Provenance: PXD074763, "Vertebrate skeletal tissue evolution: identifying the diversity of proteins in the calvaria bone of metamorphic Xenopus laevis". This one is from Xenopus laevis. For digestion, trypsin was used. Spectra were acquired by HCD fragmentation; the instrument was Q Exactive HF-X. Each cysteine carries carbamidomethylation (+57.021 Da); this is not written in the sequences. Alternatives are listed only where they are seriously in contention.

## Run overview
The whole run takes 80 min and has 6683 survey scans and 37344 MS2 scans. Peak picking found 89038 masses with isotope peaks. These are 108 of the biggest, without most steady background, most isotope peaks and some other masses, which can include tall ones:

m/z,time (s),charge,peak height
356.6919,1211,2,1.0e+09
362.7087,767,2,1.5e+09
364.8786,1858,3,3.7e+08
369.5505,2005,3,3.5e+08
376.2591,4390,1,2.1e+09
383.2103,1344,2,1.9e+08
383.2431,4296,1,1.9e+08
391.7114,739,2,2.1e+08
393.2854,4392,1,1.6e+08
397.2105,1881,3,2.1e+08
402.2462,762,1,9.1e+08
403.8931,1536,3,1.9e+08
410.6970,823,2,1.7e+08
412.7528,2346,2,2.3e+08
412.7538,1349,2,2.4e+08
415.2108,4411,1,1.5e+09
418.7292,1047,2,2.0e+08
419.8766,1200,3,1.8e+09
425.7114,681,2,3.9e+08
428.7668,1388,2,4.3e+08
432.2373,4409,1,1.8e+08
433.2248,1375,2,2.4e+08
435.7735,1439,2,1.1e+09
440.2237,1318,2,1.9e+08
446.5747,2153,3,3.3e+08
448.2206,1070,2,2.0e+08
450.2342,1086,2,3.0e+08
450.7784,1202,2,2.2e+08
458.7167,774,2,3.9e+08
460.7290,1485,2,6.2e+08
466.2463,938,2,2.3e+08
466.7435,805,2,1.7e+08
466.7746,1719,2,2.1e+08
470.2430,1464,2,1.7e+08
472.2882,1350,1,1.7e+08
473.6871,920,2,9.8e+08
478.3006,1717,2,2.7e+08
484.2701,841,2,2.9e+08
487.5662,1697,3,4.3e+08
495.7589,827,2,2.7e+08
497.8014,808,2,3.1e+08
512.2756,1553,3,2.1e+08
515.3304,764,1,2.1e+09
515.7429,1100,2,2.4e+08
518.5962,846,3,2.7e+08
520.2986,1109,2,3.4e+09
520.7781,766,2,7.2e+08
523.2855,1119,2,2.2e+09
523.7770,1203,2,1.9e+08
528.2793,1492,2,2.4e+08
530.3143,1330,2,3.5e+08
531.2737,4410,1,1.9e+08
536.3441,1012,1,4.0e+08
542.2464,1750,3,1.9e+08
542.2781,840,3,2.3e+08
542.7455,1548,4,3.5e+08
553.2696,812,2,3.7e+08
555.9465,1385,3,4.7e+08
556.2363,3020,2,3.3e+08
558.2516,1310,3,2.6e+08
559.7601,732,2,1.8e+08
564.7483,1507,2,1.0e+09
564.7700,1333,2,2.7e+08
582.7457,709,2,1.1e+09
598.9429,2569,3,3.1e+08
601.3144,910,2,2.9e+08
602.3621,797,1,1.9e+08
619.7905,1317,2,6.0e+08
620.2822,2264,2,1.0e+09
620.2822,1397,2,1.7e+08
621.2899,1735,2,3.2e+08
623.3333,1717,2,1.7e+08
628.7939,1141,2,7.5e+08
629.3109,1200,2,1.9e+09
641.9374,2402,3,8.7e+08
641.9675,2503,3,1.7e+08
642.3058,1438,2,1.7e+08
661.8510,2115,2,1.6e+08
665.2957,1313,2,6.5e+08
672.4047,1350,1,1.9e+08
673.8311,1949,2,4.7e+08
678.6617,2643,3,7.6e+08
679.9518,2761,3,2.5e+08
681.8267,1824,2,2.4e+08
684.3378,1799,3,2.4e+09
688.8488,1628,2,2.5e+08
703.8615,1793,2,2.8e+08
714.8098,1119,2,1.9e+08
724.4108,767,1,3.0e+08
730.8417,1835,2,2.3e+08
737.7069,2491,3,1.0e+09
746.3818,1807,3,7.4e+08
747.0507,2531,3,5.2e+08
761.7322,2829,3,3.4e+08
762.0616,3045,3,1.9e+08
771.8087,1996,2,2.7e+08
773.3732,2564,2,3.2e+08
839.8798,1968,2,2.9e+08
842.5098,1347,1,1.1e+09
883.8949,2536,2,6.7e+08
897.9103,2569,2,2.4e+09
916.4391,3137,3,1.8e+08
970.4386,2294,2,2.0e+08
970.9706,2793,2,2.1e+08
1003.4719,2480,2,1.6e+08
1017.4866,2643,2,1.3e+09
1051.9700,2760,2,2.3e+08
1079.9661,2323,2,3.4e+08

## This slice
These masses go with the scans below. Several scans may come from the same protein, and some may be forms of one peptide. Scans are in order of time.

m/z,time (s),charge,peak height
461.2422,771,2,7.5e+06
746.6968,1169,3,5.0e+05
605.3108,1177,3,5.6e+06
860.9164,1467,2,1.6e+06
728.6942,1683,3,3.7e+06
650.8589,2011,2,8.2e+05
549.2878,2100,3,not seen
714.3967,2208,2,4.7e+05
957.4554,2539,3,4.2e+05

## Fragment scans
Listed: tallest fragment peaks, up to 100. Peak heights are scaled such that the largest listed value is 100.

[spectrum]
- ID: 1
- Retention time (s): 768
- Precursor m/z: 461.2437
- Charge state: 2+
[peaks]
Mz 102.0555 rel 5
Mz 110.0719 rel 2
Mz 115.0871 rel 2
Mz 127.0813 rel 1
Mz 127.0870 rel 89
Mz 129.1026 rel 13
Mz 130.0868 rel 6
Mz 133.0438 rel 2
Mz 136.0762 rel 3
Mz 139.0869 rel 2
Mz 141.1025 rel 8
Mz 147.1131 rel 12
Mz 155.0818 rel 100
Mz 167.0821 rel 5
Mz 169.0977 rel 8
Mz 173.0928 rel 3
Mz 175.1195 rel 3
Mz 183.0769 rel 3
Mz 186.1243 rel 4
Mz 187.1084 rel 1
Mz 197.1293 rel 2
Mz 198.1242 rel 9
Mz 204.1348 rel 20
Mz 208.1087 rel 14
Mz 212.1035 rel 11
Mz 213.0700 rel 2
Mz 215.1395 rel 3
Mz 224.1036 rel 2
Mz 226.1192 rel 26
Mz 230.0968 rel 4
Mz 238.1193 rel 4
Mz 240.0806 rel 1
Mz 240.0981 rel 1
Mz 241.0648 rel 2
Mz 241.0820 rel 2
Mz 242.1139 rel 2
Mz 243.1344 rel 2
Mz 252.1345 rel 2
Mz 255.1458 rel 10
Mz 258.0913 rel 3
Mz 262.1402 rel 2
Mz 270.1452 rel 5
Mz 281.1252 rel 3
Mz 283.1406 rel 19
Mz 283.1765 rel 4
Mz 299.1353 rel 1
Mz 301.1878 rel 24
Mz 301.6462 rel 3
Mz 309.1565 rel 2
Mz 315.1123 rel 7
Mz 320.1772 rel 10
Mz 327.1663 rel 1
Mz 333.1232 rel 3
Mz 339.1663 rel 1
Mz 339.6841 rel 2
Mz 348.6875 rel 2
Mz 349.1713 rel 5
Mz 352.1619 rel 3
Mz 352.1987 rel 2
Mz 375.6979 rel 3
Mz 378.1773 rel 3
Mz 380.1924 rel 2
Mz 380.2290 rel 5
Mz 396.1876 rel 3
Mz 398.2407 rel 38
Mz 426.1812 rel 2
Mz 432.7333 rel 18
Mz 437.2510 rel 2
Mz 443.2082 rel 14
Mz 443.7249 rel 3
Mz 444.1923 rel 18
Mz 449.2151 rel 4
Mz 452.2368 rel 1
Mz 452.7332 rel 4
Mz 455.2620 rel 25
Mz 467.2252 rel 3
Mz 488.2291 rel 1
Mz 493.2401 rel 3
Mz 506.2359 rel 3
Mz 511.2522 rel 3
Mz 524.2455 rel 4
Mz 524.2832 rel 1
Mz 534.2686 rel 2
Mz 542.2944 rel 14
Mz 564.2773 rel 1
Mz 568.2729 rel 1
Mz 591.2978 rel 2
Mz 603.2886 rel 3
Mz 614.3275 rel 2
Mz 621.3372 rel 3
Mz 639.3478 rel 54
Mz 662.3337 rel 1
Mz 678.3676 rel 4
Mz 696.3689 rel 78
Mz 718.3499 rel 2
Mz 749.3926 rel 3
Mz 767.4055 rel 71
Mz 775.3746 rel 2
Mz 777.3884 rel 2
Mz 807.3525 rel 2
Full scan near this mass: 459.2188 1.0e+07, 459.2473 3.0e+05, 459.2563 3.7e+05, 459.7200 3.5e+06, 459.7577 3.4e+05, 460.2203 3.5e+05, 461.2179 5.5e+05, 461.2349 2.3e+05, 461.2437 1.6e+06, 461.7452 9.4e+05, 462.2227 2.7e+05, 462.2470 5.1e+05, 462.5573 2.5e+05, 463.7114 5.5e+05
Interpretation: GPAGPSGPPGK [99%]
From: Fibrillar collagen NC1 domain-containing protein (XELAEV_18032976mg, A0A974HDI8)
What each peak is:
- a2, 127.0870
- y1-H2O, 129.1026
- y1-NH3, 130.0868
- internal-PA-CO, 141.1025
- y1, 147.1131
- b2, 155.0818
- internal-PA, 169.0977
- y2-H2O, 186.1243
- y2-NH3, 187.1084
- a3, 198.1242
- y2, 204.1348
- b3-H2O, 208.1087
- internal-GPS-H2O, 224.1036
- b3, 226.1192
- internal-GPS, 242.1139
- internal-GPP, 252.1345
- a4, 255.1458
- b4, 283.1406
- y3-H2O, 283.1765
- internal-GPSG, 299.1353
- y3, 301.1878
- internal-GPPG, 309.1565
- y7++, 320.1772
- internal-PSGP, 339.1663
- y8-H2O++, 339.6841
- y8++, 348.6875
- a5, 352.1987
- b5, 380.1924
- y4-H2O, 380.2290
- y4, 398.2407
- y10++, 432.7333
- b6-H2O, 449.2151
- prec-H2O++, 452.2368
- prec-NH3++, 452.7332
- y5, 455.2620
- b6, 467.2252
- internal-PSGPPG, 493.2401
- b7-H2O, 506.2359
- b7, 524.2455
- y6-H2O, 524.2832
- y6, 542.2944
- b8-H2O, 603.2886
- y7-H2O, 621.3372
- y7, 639.3478
- y8, 696.3689
- b9, 718.3499
- y9-H2O, 749.3926
- y9, 767.4055
- b10, 775.3746

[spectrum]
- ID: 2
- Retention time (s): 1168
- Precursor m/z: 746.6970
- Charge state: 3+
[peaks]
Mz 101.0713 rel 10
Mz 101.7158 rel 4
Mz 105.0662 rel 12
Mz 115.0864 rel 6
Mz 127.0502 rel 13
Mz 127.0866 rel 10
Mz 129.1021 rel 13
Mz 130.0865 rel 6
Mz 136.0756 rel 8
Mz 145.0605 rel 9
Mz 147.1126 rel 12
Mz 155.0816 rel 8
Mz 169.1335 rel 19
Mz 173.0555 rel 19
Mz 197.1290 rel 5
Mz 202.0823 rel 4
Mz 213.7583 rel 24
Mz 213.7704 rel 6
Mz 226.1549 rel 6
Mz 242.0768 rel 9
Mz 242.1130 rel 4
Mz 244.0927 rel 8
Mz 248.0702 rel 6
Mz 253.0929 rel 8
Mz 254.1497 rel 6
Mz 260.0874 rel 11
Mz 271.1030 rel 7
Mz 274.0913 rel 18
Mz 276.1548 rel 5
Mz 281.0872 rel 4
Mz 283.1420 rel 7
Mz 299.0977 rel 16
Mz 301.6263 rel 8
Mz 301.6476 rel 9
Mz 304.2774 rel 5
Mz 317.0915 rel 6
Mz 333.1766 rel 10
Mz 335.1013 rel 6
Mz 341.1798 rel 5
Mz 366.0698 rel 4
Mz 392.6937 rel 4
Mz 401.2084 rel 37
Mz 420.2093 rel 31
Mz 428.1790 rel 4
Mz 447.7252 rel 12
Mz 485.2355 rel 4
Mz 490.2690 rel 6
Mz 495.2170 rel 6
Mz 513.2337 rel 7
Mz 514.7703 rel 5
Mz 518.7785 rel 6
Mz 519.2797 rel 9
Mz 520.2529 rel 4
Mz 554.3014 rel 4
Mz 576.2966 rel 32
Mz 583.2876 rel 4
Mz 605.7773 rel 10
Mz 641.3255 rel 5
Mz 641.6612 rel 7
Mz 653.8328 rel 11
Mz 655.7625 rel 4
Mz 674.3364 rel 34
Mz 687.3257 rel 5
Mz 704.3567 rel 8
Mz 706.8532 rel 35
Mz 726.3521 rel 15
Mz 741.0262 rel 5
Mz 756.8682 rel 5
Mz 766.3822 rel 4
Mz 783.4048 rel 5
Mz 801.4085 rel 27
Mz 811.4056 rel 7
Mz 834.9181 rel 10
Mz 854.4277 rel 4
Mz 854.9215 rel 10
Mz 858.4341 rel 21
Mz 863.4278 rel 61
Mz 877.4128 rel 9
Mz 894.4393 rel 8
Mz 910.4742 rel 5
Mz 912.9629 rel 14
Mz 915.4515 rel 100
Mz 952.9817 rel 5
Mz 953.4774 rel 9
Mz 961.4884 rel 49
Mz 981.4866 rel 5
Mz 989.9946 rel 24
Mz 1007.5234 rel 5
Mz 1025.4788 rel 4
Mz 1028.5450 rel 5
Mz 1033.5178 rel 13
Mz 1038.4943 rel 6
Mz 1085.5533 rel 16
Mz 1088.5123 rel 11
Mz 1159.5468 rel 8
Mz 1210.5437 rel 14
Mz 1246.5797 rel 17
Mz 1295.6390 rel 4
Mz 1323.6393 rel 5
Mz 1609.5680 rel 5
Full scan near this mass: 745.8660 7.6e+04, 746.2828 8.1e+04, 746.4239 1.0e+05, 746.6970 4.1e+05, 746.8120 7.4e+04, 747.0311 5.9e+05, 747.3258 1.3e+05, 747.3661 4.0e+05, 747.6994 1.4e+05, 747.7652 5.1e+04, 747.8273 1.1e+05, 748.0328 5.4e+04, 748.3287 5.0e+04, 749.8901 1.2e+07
Interpretation: GDSGPVGRP(ox)GEQGIGGPQGVSGEK [70%]
From: Fibrillar collagen NC1 domain-containing protein (XELAEV_18032976mg, A0A974HDI8), if the peptide is right
What each peak is:
- immonium Q, 101.0713
- internal-GP-CO, 127.0866
- y1-H2O, 129.1021
- y1-NH3, 130.0865
- a2, 145.0605
- y1, 147.1126
- internal-GP, 155.0816
- internal-PV-CO, 169.1335
- b2, 173.0555
- internal-PV, 197.1290
- b3-H2O, 242.0768
- internal-SGP, 242.1130
- internal-GPV, 254.1497
- b3, 260.0874
- y2, 276.1548
- internal-GPQ, 283.1420
- b4-H2O, 299.0977
- y3, 333.1766
- internal-SGPV, 341.1798
- y8-NH3++, 392.6937
- y8++, 401.2084
- y4, 420.2093
- internal-P(ox)GEQ, 428.1790
- a6, 485.2355
- b6-H2O, 495.2170
- b6, 513.2337
- y11++, 514.7703
- y5, 519.2797
- y6, 576.2966
- b13++, 605.7773
- y7-NH3, 687.3257
- y7, 704.3567
- b8, 726.3521
- prec-NH3+++, 741.0262
- y16++, 756.8682
- y8-H2O, 783.4048
- y8, 801.4085
- y17++, 834.9181
- y18-H2O++, 854.4277
- y18-NH3++, 854.9215
- y9, 858.4341
- y18++, 863.4278
- y19++, 912.9629
- y10, 915.4515
- y20-NH3++, 952.9817
- y20-NH3++ isotope, 953.4774
- y20++, 961.4884
- y21-NH3++, 981.4866
- y21++, 989.9946
- y11, 1028.5450
- y22++, 1033.5178
- y12, 1085.5533
- b13, 1210.5437
- a14, 1295.6390
- b14, 1323.6393

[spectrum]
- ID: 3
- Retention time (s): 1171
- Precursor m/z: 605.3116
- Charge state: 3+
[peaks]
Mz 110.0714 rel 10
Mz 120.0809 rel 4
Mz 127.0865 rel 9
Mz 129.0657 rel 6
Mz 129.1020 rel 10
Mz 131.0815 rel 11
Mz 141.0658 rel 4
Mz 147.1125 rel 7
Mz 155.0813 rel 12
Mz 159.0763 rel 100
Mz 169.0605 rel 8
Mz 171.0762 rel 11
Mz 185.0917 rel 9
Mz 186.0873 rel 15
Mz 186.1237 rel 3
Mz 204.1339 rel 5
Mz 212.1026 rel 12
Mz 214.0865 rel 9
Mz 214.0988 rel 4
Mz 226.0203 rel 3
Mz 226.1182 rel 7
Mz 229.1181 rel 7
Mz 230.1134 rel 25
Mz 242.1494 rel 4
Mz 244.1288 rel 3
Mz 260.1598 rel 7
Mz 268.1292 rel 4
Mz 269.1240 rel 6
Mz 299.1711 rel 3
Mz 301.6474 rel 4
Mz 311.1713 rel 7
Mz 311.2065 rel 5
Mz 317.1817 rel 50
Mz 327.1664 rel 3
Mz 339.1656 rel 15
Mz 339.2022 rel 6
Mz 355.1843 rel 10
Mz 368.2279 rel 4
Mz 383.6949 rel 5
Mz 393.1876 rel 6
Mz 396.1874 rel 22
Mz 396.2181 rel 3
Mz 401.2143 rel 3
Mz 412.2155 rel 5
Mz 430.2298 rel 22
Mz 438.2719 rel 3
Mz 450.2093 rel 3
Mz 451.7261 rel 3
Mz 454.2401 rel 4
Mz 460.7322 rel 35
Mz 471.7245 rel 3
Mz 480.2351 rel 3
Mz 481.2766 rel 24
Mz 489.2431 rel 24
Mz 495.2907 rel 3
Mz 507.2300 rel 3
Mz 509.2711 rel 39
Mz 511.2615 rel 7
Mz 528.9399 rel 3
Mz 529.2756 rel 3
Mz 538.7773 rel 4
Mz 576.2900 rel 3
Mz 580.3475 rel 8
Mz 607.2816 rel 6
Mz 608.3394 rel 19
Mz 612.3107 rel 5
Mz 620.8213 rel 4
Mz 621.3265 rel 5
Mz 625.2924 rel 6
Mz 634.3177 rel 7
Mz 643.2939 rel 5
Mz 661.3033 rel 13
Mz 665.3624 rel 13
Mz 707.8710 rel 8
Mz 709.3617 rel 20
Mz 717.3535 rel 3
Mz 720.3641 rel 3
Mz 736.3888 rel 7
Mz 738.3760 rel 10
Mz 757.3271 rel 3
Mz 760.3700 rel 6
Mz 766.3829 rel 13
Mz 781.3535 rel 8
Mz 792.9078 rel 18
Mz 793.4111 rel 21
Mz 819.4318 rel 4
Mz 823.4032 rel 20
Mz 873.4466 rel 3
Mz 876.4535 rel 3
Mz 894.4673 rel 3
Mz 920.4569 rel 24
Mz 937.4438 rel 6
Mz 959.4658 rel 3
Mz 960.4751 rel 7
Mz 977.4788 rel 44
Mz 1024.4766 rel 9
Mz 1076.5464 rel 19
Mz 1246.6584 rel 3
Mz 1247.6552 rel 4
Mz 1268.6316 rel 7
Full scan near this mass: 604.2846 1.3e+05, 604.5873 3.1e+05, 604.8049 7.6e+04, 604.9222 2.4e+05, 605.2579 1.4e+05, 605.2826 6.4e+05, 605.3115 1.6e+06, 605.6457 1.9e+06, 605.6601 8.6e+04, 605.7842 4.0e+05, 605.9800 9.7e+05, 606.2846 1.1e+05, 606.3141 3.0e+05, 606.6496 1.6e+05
Interpretation: TGAP(ox)GPAGIVGPGGPTGHP(ox)GK [75%]
From: Fibrillar collagen NC1 domain-containing protein (XELAEV_18032976mg, A0A974HDI8), if the peptide is right
What each peak is:
- immonium H, 110.0714
- internal-GP-CO, 127.0865
- internal-GA, 129.0657
- y1-H2O, 129.1020
- a2, 131.0815
- b2-H2O, 141.0658
- y1, 147.1125
- internal-GP, 155.0813
- b2, 159.0763
- internal-P(ox)G, 171.0762
- internal-AP(ox), 185.0917
- y2-H2O, 186.1237
- y2, 204.1339
- b3-H2O, 212.1026
- internal-GPA, 226.1182
- b3, 230.1134
- internal-AGI, 242.1494
- internal-P(ox)GP, 268.1292
- internal-GPGG, 269.1240
- y3-H2O, 299.1711
- internal-VGPG, 311.1713
- y3, 317.1817
- internal-AP(ox)GP, 339.1656
- internal-PAGI, 339.2022
- y7++, 355.1843
- y8++, 383.6949
- internal-PTGH, 393.1876
- internal-P(ox)GPAG, 396.1874
- internal-PAGIV, 438.2719
- y10-H2O++, 451.7261
- y4, 454.2401
- y10++, 460.7322
- y11-H2O++, 480.2351
- y11++, 489.2431
- internal-PAGIVG, 495.2907
- internal-P(ox)GPAGI, 509.2711
- y5, 511.2615
- y18+++, 528.9399
- y18+++ isotope, 529.2756
- y12++, 538.7773
- b8-H2O, 607.2816
- y6, 612.3107
- b8, 625.2924
- y16++, 707.8710
- y7, 709.3617
- b9-H2O, 720.3641
- y17++, 736.3888
- b9, 738.3760
- y8, 766.3829
- y18++, 792.9078
- y18++ isotope, 793.4111
- b10-H2O, 819.4318
- y9, 823.4032
- b11-H2O, 876.4535
- b11, 894.4673
- y10, 920.4569
- y11-H2O, 959.4658
- y11, 977.4788
- y12, 1076.5464
- y14, 1246.6584
- y14 isotope, 1247.6552

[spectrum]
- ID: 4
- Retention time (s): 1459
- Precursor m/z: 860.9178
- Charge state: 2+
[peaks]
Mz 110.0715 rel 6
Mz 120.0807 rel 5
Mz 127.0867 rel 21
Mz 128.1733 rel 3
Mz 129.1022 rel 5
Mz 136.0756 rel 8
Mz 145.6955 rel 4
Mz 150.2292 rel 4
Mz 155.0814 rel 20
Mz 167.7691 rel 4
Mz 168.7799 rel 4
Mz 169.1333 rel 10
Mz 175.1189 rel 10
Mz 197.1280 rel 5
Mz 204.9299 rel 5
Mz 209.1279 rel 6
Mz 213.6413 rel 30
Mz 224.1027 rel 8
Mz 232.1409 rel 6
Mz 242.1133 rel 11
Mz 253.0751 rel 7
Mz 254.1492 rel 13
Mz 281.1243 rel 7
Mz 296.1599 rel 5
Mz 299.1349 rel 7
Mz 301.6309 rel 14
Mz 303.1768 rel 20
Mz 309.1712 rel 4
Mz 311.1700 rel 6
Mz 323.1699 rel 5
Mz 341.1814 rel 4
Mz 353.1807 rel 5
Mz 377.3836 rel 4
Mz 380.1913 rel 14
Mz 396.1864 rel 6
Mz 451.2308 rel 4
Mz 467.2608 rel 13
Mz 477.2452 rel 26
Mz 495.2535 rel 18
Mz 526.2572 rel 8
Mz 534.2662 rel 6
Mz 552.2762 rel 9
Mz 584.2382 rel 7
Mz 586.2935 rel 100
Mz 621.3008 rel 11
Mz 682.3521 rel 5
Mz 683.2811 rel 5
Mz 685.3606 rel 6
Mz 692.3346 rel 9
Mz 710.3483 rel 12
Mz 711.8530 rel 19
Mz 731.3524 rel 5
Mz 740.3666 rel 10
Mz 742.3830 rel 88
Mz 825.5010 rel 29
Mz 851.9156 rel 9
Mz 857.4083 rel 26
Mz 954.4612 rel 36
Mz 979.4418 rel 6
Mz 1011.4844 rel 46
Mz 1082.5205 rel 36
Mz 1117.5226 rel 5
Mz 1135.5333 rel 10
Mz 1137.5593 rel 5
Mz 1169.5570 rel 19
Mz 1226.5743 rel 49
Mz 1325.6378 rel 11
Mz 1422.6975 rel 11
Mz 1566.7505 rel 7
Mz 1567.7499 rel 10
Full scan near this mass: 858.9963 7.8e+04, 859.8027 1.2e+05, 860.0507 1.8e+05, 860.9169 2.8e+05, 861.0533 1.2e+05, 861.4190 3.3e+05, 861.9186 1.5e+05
Interpretation: GPSGPVGSAGPN(deam)GVPGEAGR [99%]
From: Fibrillar collagen NC1 domain-containing protein (XELAEV_18032976mg, A0A974HDI8)
What each peak is:
- a2, 127.0867
- b2, 155.0814
- internal-PV-CO, 169.1333
- y1, 175.1189
- internal-PV, 197.1280
- b3-H2O, 224.1027
- y2, 232.1409
- b3, 242.1133
- internal-GPV, 254.1492
- b4-H2O, 281.1243
- b4, 299.1349
- y3, 303.1768
- internal-GPVG, 311.1700
- internal-SGPV, 341.1814
- b5, 396.1864
- a6, 467.2608
- b6-H2O, 477.2452
- b6, 495.2535
- b7-H2O, 534.2662
- b7, 552.2762
- y6, 586.2935
- b8-H2O, 621.3008
- a9, 682.3521
- y7, 685.3606
- b9-H2O, 692.3346
- b9, 710.3483
- y16++, 711.8530
- y17-H2O++, 731.3524
- y17++, 740.3666
- y8, 742.3830
- prec-H2O++, 851.9156
- y9, 857.4083
- y10, 954.4612
- b12, 979.4418
- y11, 1011.4844
- y12, 1082.5205
- b14-H2O, 1117.5226
- b14, 1135.5333
- y13, 1169.5570
- y14, 1226.5743
- y15, 1325.6378
- y16, 1422.6975
- y18, 1566.7505
- y18 isotope, 1567.7499

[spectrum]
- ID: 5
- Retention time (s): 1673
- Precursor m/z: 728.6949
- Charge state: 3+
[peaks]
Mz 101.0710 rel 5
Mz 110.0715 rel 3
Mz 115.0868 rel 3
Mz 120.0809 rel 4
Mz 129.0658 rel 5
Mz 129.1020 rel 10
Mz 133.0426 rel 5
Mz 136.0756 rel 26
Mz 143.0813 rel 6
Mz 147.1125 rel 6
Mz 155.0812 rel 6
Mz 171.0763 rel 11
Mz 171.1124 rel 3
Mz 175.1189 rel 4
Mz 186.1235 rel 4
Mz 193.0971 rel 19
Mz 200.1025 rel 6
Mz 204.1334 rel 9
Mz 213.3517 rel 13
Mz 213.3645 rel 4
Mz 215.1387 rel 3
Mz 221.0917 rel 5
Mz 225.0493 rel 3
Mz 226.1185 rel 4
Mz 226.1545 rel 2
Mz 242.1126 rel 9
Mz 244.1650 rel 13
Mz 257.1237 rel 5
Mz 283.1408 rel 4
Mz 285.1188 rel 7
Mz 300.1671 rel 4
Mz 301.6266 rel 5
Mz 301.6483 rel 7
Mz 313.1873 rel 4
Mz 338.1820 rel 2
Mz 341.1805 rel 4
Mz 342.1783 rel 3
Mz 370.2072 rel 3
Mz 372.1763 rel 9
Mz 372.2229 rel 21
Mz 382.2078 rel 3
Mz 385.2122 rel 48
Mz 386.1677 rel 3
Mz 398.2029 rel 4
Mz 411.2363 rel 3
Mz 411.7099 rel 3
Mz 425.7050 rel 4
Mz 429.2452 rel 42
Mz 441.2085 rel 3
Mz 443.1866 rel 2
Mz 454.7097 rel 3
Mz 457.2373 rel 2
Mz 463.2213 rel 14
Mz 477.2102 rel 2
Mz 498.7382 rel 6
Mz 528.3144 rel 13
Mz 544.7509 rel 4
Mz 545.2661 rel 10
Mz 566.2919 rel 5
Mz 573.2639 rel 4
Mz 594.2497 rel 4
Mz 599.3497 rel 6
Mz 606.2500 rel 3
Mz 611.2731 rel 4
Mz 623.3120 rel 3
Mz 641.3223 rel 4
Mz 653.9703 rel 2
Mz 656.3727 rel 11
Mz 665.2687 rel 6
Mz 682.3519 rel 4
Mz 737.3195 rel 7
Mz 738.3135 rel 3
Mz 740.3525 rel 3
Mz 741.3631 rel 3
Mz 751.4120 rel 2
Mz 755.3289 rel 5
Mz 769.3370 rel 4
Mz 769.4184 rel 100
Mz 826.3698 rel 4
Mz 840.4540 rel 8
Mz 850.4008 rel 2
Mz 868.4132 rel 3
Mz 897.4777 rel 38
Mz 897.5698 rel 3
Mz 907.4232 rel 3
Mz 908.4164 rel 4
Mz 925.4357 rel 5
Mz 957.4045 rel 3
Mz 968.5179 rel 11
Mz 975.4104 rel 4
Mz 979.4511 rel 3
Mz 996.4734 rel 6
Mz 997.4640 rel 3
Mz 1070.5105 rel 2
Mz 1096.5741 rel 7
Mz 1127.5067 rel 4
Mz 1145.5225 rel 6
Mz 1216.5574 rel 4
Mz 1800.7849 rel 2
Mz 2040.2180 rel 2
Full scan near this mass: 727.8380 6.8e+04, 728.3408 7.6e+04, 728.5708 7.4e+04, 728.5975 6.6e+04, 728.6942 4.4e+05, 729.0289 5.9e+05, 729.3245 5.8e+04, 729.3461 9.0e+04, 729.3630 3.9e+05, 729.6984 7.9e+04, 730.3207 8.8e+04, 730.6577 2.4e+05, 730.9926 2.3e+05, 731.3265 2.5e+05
Interpretation: GYP(ox)GNTGPAGSLGAAGAP(ox)GAVGPAGK [70%]
From: Fibrillar collagen NC1 domain-containing protein (XELAEV_18032976mg, A0A974HDI8), if the peptide is right
What each peak is:
- internal-AG-CO, 101.0710
- internal-AA-CO, 115.0868
- internal-AG, 129.0658
- y1-H2O, 129.1020
- immonium Y, 136.0756
- internal-AA, 143.0813
- y1, 147.1125
- internal-GP, 155.0812
- internal-P(ox)G, 171.0763
- internal-LG, 171.1124
- y2-H2O, 186.1235
- a2, 193.0971
- internal-GAA, 200.1025
- y2, 204.1334
- b2, 221.0917
- internal-GPA, 226.1185
- internal-GAP(ox), 242.1126
- internal-GAAG, 257.1237
- internal-GPAG, 283.1408
- internal-P(ox)GN, 285.1188
- internal-LGAA, 313.1873
- internal-P(ox)GAV, 341.1805
- y4, 372.2229
- y9++, 385.2122
- internal-P(ox)GNT, 386.1677
- internal-P(ox)GAVG, 398.2029
- y5, 429.2452
- internal-P(ox)GNTG, 443.1866
- y6, 528.3144
- y7, 599.3497
- b6, 606.2500
- y8, 656.3727
- y9, 769.4184
- y10, 840.4540
- y11, 897.4777
- b11-H2O, 957.4045
- y12, 968.5179
- b11, 975.4104
- y14, 1096.5741
- b13-H2O, 1127.5067
- b13, 1145.5225
- b14, 1216.5574

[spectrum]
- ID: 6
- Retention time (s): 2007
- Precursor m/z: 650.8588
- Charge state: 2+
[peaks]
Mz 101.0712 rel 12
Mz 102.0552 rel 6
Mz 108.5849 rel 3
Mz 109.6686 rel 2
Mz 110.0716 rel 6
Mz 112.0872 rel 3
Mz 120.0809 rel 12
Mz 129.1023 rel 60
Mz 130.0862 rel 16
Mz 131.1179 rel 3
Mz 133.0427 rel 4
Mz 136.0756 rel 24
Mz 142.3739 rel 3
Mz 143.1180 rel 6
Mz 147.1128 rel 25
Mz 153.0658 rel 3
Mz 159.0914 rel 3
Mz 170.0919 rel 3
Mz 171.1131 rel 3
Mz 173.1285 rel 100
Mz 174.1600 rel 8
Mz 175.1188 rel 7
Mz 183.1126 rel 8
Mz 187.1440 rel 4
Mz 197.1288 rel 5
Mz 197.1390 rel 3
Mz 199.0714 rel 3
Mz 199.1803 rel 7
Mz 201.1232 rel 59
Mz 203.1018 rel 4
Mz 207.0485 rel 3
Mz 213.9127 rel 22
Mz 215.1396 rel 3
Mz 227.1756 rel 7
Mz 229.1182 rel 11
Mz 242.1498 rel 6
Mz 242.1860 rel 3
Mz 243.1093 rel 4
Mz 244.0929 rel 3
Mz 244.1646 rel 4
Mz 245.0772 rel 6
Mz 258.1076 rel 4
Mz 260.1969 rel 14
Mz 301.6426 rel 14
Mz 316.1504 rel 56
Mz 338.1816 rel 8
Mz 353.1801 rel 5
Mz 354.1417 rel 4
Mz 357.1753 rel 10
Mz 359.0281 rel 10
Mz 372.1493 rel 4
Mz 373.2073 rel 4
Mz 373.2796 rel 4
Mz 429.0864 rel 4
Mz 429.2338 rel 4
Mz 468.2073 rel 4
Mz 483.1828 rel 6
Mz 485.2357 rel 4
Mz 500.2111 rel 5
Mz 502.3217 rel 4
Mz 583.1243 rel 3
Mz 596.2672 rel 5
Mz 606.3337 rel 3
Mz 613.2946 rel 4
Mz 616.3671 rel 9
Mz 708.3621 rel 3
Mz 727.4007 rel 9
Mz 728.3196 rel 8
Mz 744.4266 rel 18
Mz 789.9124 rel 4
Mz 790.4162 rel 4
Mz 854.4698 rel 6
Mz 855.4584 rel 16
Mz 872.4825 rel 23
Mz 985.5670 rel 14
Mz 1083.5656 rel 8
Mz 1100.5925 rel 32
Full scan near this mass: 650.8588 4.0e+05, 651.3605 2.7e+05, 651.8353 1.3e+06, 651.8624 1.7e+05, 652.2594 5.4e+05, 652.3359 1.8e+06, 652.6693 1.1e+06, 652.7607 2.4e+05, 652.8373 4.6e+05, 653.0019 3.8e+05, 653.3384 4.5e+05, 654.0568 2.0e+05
Interpretation: SLDLQQNEIIK [99%]
From: Leucine-rich repeat-containing protein 17 (lrrc17.L, A0A974HSY3)
What each peak is:
- immonium Q, 101.0712
- immonium E, 102.0552
- y1-H2O, 129.1023
- y1-NH3, 130.0862
- y1, 147.1128
- a2, 173.1285
- b2-H2O, 183.1126
- internal-II-CO, 199.1803
- b2, 201.1232
- internal-II, 227.1756
- internal-LD, 229.1182
- internal-LQ, 242.1498
- y2-H2O, 242.1860
- internal-QN, 243.1093
- internal-NE, 244.0929
- y2, 260.1969
- b3, 316.1504
- internal-QNE-H2O, 354.1417
- internal-DLQ, 357.1753
- internal-QNE, 372.1493
- y3, 373.2796
- b4, 429.2338
- internal-DLQQ, 485.2357
- internal-QQNE, 500.2111
- y4, 502.3217
- y5, 616.3671
- y6-NH3, 727.4007
- y6, 744.4266
- y7-H2O, 854.4698
- y7-NH3, 855.4584
- y7, 872.4825
- y8, 985.5670
- y9-NH3, 1083.5656
- y9, 1100.5925

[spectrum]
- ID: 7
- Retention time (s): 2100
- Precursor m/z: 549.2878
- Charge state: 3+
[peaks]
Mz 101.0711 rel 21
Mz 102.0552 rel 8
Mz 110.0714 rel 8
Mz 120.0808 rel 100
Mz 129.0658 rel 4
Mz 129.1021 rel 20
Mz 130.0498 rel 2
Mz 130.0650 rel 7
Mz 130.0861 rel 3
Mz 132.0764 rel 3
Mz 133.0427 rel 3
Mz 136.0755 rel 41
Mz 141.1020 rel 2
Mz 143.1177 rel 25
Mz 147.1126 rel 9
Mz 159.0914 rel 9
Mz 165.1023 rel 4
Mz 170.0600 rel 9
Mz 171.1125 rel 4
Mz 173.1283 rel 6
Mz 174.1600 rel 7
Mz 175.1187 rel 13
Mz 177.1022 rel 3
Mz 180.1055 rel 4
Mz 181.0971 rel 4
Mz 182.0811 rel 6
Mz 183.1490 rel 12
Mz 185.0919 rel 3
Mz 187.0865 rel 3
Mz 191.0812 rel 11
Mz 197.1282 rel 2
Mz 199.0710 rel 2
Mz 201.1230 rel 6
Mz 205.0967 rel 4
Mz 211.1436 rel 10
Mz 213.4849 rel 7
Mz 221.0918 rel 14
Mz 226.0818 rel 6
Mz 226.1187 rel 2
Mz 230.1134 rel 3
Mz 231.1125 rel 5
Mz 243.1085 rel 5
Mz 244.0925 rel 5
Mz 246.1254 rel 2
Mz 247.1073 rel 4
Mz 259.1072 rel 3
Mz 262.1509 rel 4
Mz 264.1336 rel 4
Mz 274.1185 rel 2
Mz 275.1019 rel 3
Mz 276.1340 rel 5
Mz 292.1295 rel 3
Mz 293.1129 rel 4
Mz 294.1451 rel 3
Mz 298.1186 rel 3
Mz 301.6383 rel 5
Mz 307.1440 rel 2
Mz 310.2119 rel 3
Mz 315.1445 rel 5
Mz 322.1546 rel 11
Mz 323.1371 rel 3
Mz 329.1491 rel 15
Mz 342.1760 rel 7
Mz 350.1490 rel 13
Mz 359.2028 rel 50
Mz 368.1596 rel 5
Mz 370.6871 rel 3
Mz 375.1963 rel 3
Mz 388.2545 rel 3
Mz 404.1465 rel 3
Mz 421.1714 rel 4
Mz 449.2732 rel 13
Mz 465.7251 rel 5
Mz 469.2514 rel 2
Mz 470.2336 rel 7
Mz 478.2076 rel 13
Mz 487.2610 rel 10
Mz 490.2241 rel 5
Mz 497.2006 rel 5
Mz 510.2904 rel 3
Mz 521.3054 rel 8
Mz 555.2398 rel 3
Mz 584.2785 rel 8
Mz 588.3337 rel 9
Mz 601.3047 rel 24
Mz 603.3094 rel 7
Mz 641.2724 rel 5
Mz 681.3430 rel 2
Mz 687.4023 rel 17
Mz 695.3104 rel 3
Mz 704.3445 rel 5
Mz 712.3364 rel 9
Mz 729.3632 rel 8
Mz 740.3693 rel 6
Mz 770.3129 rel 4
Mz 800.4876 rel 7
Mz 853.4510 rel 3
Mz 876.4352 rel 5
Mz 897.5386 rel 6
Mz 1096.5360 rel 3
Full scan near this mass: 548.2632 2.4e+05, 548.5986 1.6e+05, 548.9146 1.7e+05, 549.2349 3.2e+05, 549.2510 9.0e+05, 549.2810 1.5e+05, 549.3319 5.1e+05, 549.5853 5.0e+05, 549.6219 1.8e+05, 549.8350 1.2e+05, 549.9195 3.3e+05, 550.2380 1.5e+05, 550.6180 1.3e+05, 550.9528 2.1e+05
Interpretation: none found
Some peaks fit a peptide that may have been co-isolated: YWQYEFQNQPSR (3+, m/z 549.25): y1 175.1187, y2 262.1509, b2 350.1490, y3 359.2028, b3 478.2076, y4 487.2610, y5 601.3047, b4 641.2724, y6 729.3632, b5 770.3129, y7 876.4352

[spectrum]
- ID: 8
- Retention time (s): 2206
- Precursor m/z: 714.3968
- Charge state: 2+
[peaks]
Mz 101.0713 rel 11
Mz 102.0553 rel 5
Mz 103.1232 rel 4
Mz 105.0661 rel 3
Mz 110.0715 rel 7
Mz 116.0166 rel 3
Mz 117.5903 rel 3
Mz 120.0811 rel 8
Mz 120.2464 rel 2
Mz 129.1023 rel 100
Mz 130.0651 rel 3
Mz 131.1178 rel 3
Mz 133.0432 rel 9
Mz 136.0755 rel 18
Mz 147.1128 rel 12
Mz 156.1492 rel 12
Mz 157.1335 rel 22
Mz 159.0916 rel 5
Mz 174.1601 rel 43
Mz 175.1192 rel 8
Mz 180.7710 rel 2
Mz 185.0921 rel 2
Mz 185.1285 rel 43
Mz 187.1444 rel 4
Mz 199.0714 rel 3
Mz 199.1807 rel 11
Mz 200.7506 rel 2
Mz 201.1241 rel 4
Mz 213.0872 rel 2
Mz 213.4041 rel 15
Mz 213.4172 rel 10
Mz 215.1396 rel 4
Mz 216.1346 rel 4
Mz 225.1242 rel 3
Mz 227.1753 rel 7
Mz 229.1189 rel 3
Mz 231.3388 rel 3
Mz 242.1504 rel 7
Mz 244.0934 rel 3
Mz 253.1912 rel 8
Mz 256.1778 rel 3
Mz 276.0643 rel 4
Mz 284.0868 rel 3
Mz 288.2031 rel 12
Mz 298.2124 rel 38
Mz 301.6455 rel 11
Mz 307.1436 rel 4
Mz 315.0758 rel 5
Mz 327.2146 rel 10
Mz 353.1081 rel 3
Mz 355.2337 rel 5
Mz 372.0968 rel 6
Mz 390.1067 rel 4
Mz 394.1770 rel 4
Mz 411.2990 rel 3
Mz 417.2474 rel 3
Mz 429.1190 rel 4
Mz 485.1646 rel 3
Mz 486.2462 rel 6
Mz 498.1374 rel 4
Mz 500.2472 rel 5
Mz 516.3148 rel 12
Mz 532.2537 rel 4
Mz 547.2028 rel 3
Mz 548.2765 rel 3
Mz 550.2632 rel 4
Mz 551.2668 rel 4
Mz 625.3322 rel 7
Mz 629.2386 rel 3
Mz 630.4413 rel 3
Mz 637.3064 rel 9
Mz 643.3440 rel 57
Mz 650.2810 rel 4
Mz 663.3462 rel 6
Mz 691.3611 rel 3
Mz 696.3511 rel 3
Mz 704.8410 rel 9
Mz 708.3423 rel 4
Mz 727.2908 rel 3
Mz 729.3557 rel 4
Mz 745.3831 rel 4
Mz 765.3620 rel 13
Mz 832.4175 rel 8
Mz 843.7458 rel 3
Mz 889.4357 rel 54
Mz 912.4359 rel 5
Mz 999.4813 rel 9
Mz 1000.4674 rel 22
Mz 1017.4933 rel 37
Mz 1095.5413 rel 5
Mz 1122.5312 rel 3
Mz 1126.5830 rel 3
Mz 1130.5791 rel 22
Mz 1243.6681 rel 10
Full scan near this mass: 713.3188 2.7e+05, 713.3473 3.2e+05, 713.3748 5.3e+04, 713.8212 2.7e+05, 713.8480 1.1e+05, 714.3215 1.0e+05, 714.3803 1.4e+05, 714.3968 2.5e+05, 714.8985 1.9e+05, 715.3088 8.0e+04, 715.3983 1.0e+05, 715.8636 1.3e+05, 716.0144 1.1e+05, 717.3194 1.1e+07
Interpretation: AILLQGSNDVELR [99%]
From: Fibrillar collagen NC1 domain-containing protein (XELAEV_18032976mg, A0A974HDI8)
What each peak is:
- immonium Q, 101.0713
- immonium E, 102.0553
- a2, 157.1335
- y1, 175.1192
- b2, 185.1285
- y2, 288.2031
- b3, 298.2124
- internal-LLQ, 355.2337
- b4, 411.2990
- y3, 417.2474
- y9-H2O++, 500.2472
- y4, 516.3148
- y6, 745.3831
- y7, 832.4175
- y8, 889.4357
- y9-H2O, 999.4813
- y9-NH3, 1000.4674
- y9, 1017.4933
- y10, 1130.5791
- y11, 1243.6681

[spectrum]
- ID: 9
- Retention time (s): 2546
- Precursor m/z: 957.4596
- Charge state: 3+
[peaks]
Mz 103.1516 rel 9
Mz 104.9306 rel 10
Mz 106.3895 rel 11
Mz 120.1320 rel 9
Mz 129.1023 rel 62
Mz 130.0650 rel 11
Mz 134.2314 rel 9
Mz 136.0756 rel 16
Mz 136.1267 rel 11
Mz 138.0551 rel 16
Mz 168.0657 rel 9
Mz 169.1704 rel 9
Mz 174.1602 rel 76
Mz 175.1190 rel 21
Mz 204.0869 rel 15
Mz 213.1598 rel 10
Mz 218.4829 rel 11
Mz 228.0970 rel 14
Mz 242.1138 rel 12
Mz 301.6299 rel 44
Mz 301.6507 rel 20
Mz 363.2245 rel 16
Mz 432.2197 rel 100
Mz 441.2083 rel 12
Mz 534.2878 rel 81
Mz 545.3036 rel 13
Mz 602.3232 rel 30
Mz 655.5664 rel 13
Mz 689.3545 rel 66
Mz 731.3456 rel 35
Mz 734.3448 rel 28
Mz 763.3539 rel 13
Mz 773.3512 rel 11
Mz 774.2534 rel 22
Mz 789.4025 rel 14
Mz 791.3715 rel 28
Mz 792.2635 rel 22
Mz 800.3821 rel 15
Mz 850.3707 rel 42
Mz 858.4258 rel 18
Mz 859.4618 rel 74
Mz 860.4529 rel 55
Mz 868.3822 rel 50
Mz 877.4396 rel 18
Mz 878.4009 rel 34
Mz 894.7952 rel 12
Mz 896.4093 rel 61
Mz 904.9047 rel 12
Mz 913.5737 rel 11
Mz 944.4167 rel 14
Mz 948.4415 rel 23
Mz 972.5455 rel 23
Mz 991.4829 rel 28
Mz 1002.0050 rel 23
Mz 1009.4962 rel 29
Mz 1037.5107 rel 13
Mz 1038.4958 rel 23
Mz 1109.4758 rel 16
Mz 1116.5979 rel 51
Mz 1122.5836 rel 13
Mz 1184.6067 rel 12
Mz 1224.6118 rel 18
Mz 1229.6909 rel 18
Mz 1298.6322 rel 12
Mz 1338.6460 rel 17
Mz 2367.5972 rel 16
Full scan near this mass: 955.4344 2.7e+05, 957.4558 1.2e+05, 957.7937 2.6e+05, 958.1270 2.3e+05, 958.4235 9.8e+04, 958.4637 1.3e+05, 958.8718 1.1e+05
Interpretation: GPSGESGPAGAP(ox)GASGPSGM(ox)LGSLGISGLP(ox)GSR [30%] or GPSGESGPAGAP(ox)GASGP(ox)SGMLGSLGISGLP(ox)GSR [5%]
From: Fibrillar collagen NC1 domain-containing protein (XELAEV_18032976mg, A0A974HDI8), if the peptide is right
What each peak is (best match):
- y1, 175.1190
- b3, 242.1138
- y4, 432.2197
- y5, 545.3036
- y6, 602.3232
- y7, 689.3545
- b11-H2O, 850.3707
- y9, 859.4618
- b11, 868.3822
- y10, 972.5455
- y22++, 1002.0050
- y23++, 1037.5107
- b14, 1109.4758
- y12, 1116.5979
- y13, 1229.6909

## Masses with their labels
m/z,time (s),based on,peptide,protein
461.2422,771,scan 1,GPAGPSGPPGK,Fibrillar collagen NC1 domain-containing protein (A0A974HDI8)
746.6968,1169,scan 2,GDSGPVGRP(ox)GEQGIGGPQGVSGEK (uncertain),"Fibrillar collagen NC1 domain-containing protein (A0A974HDI8), if the peptide is right"
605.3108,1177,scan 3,TGAP(ox)GPAGIVGPGGPTGHP(ox)GK (uncertain),"Fibrillar collagen NC1 domain-containing protein (A0A974HDI8), if the peptide is right"
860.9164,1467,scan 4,GPSGPVGSAGPN(deam)GVPGEAGR,Fibrillar collagen NC1 domain-containing protein (A0A974HDI8)
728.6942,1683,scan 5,GYP(ox)GNTGPAGSLGAAGAP(ox)GAVGPAGK (uncertain),"Fibrillar collagen NC1 domain-containing protein (A0A974HDI8), if the peptide is right"
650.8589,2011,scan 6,SLDLQQNEIIK,lrrc17.L
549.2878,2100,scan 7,not assigned,-
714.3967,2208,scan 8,AILLQGSNDVELR,Fibrillar collagen NC1 domain-containing protein (A0A974HDI8)
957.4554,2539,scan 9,GPSGESGPAGAP(ox)GASGPSGM(ox)LGSLGISGLP(ox)GSR (only a guess),"Fibrillar collagen NC1 domain-containing protein (A0A974HDI8), if the peptide is right"

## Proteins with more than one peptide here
- Scans 1, 4 and 8: 3 peptides of Fibrillar collagen NC1 domain-containing protein (XELAEV_18032976mg, A0A974HDI8). These scans cover residues 915-934, 1062-1072 and 1294-1306 of its 1371 residues. Scans 2, 3, 5 and 9 may belong here too.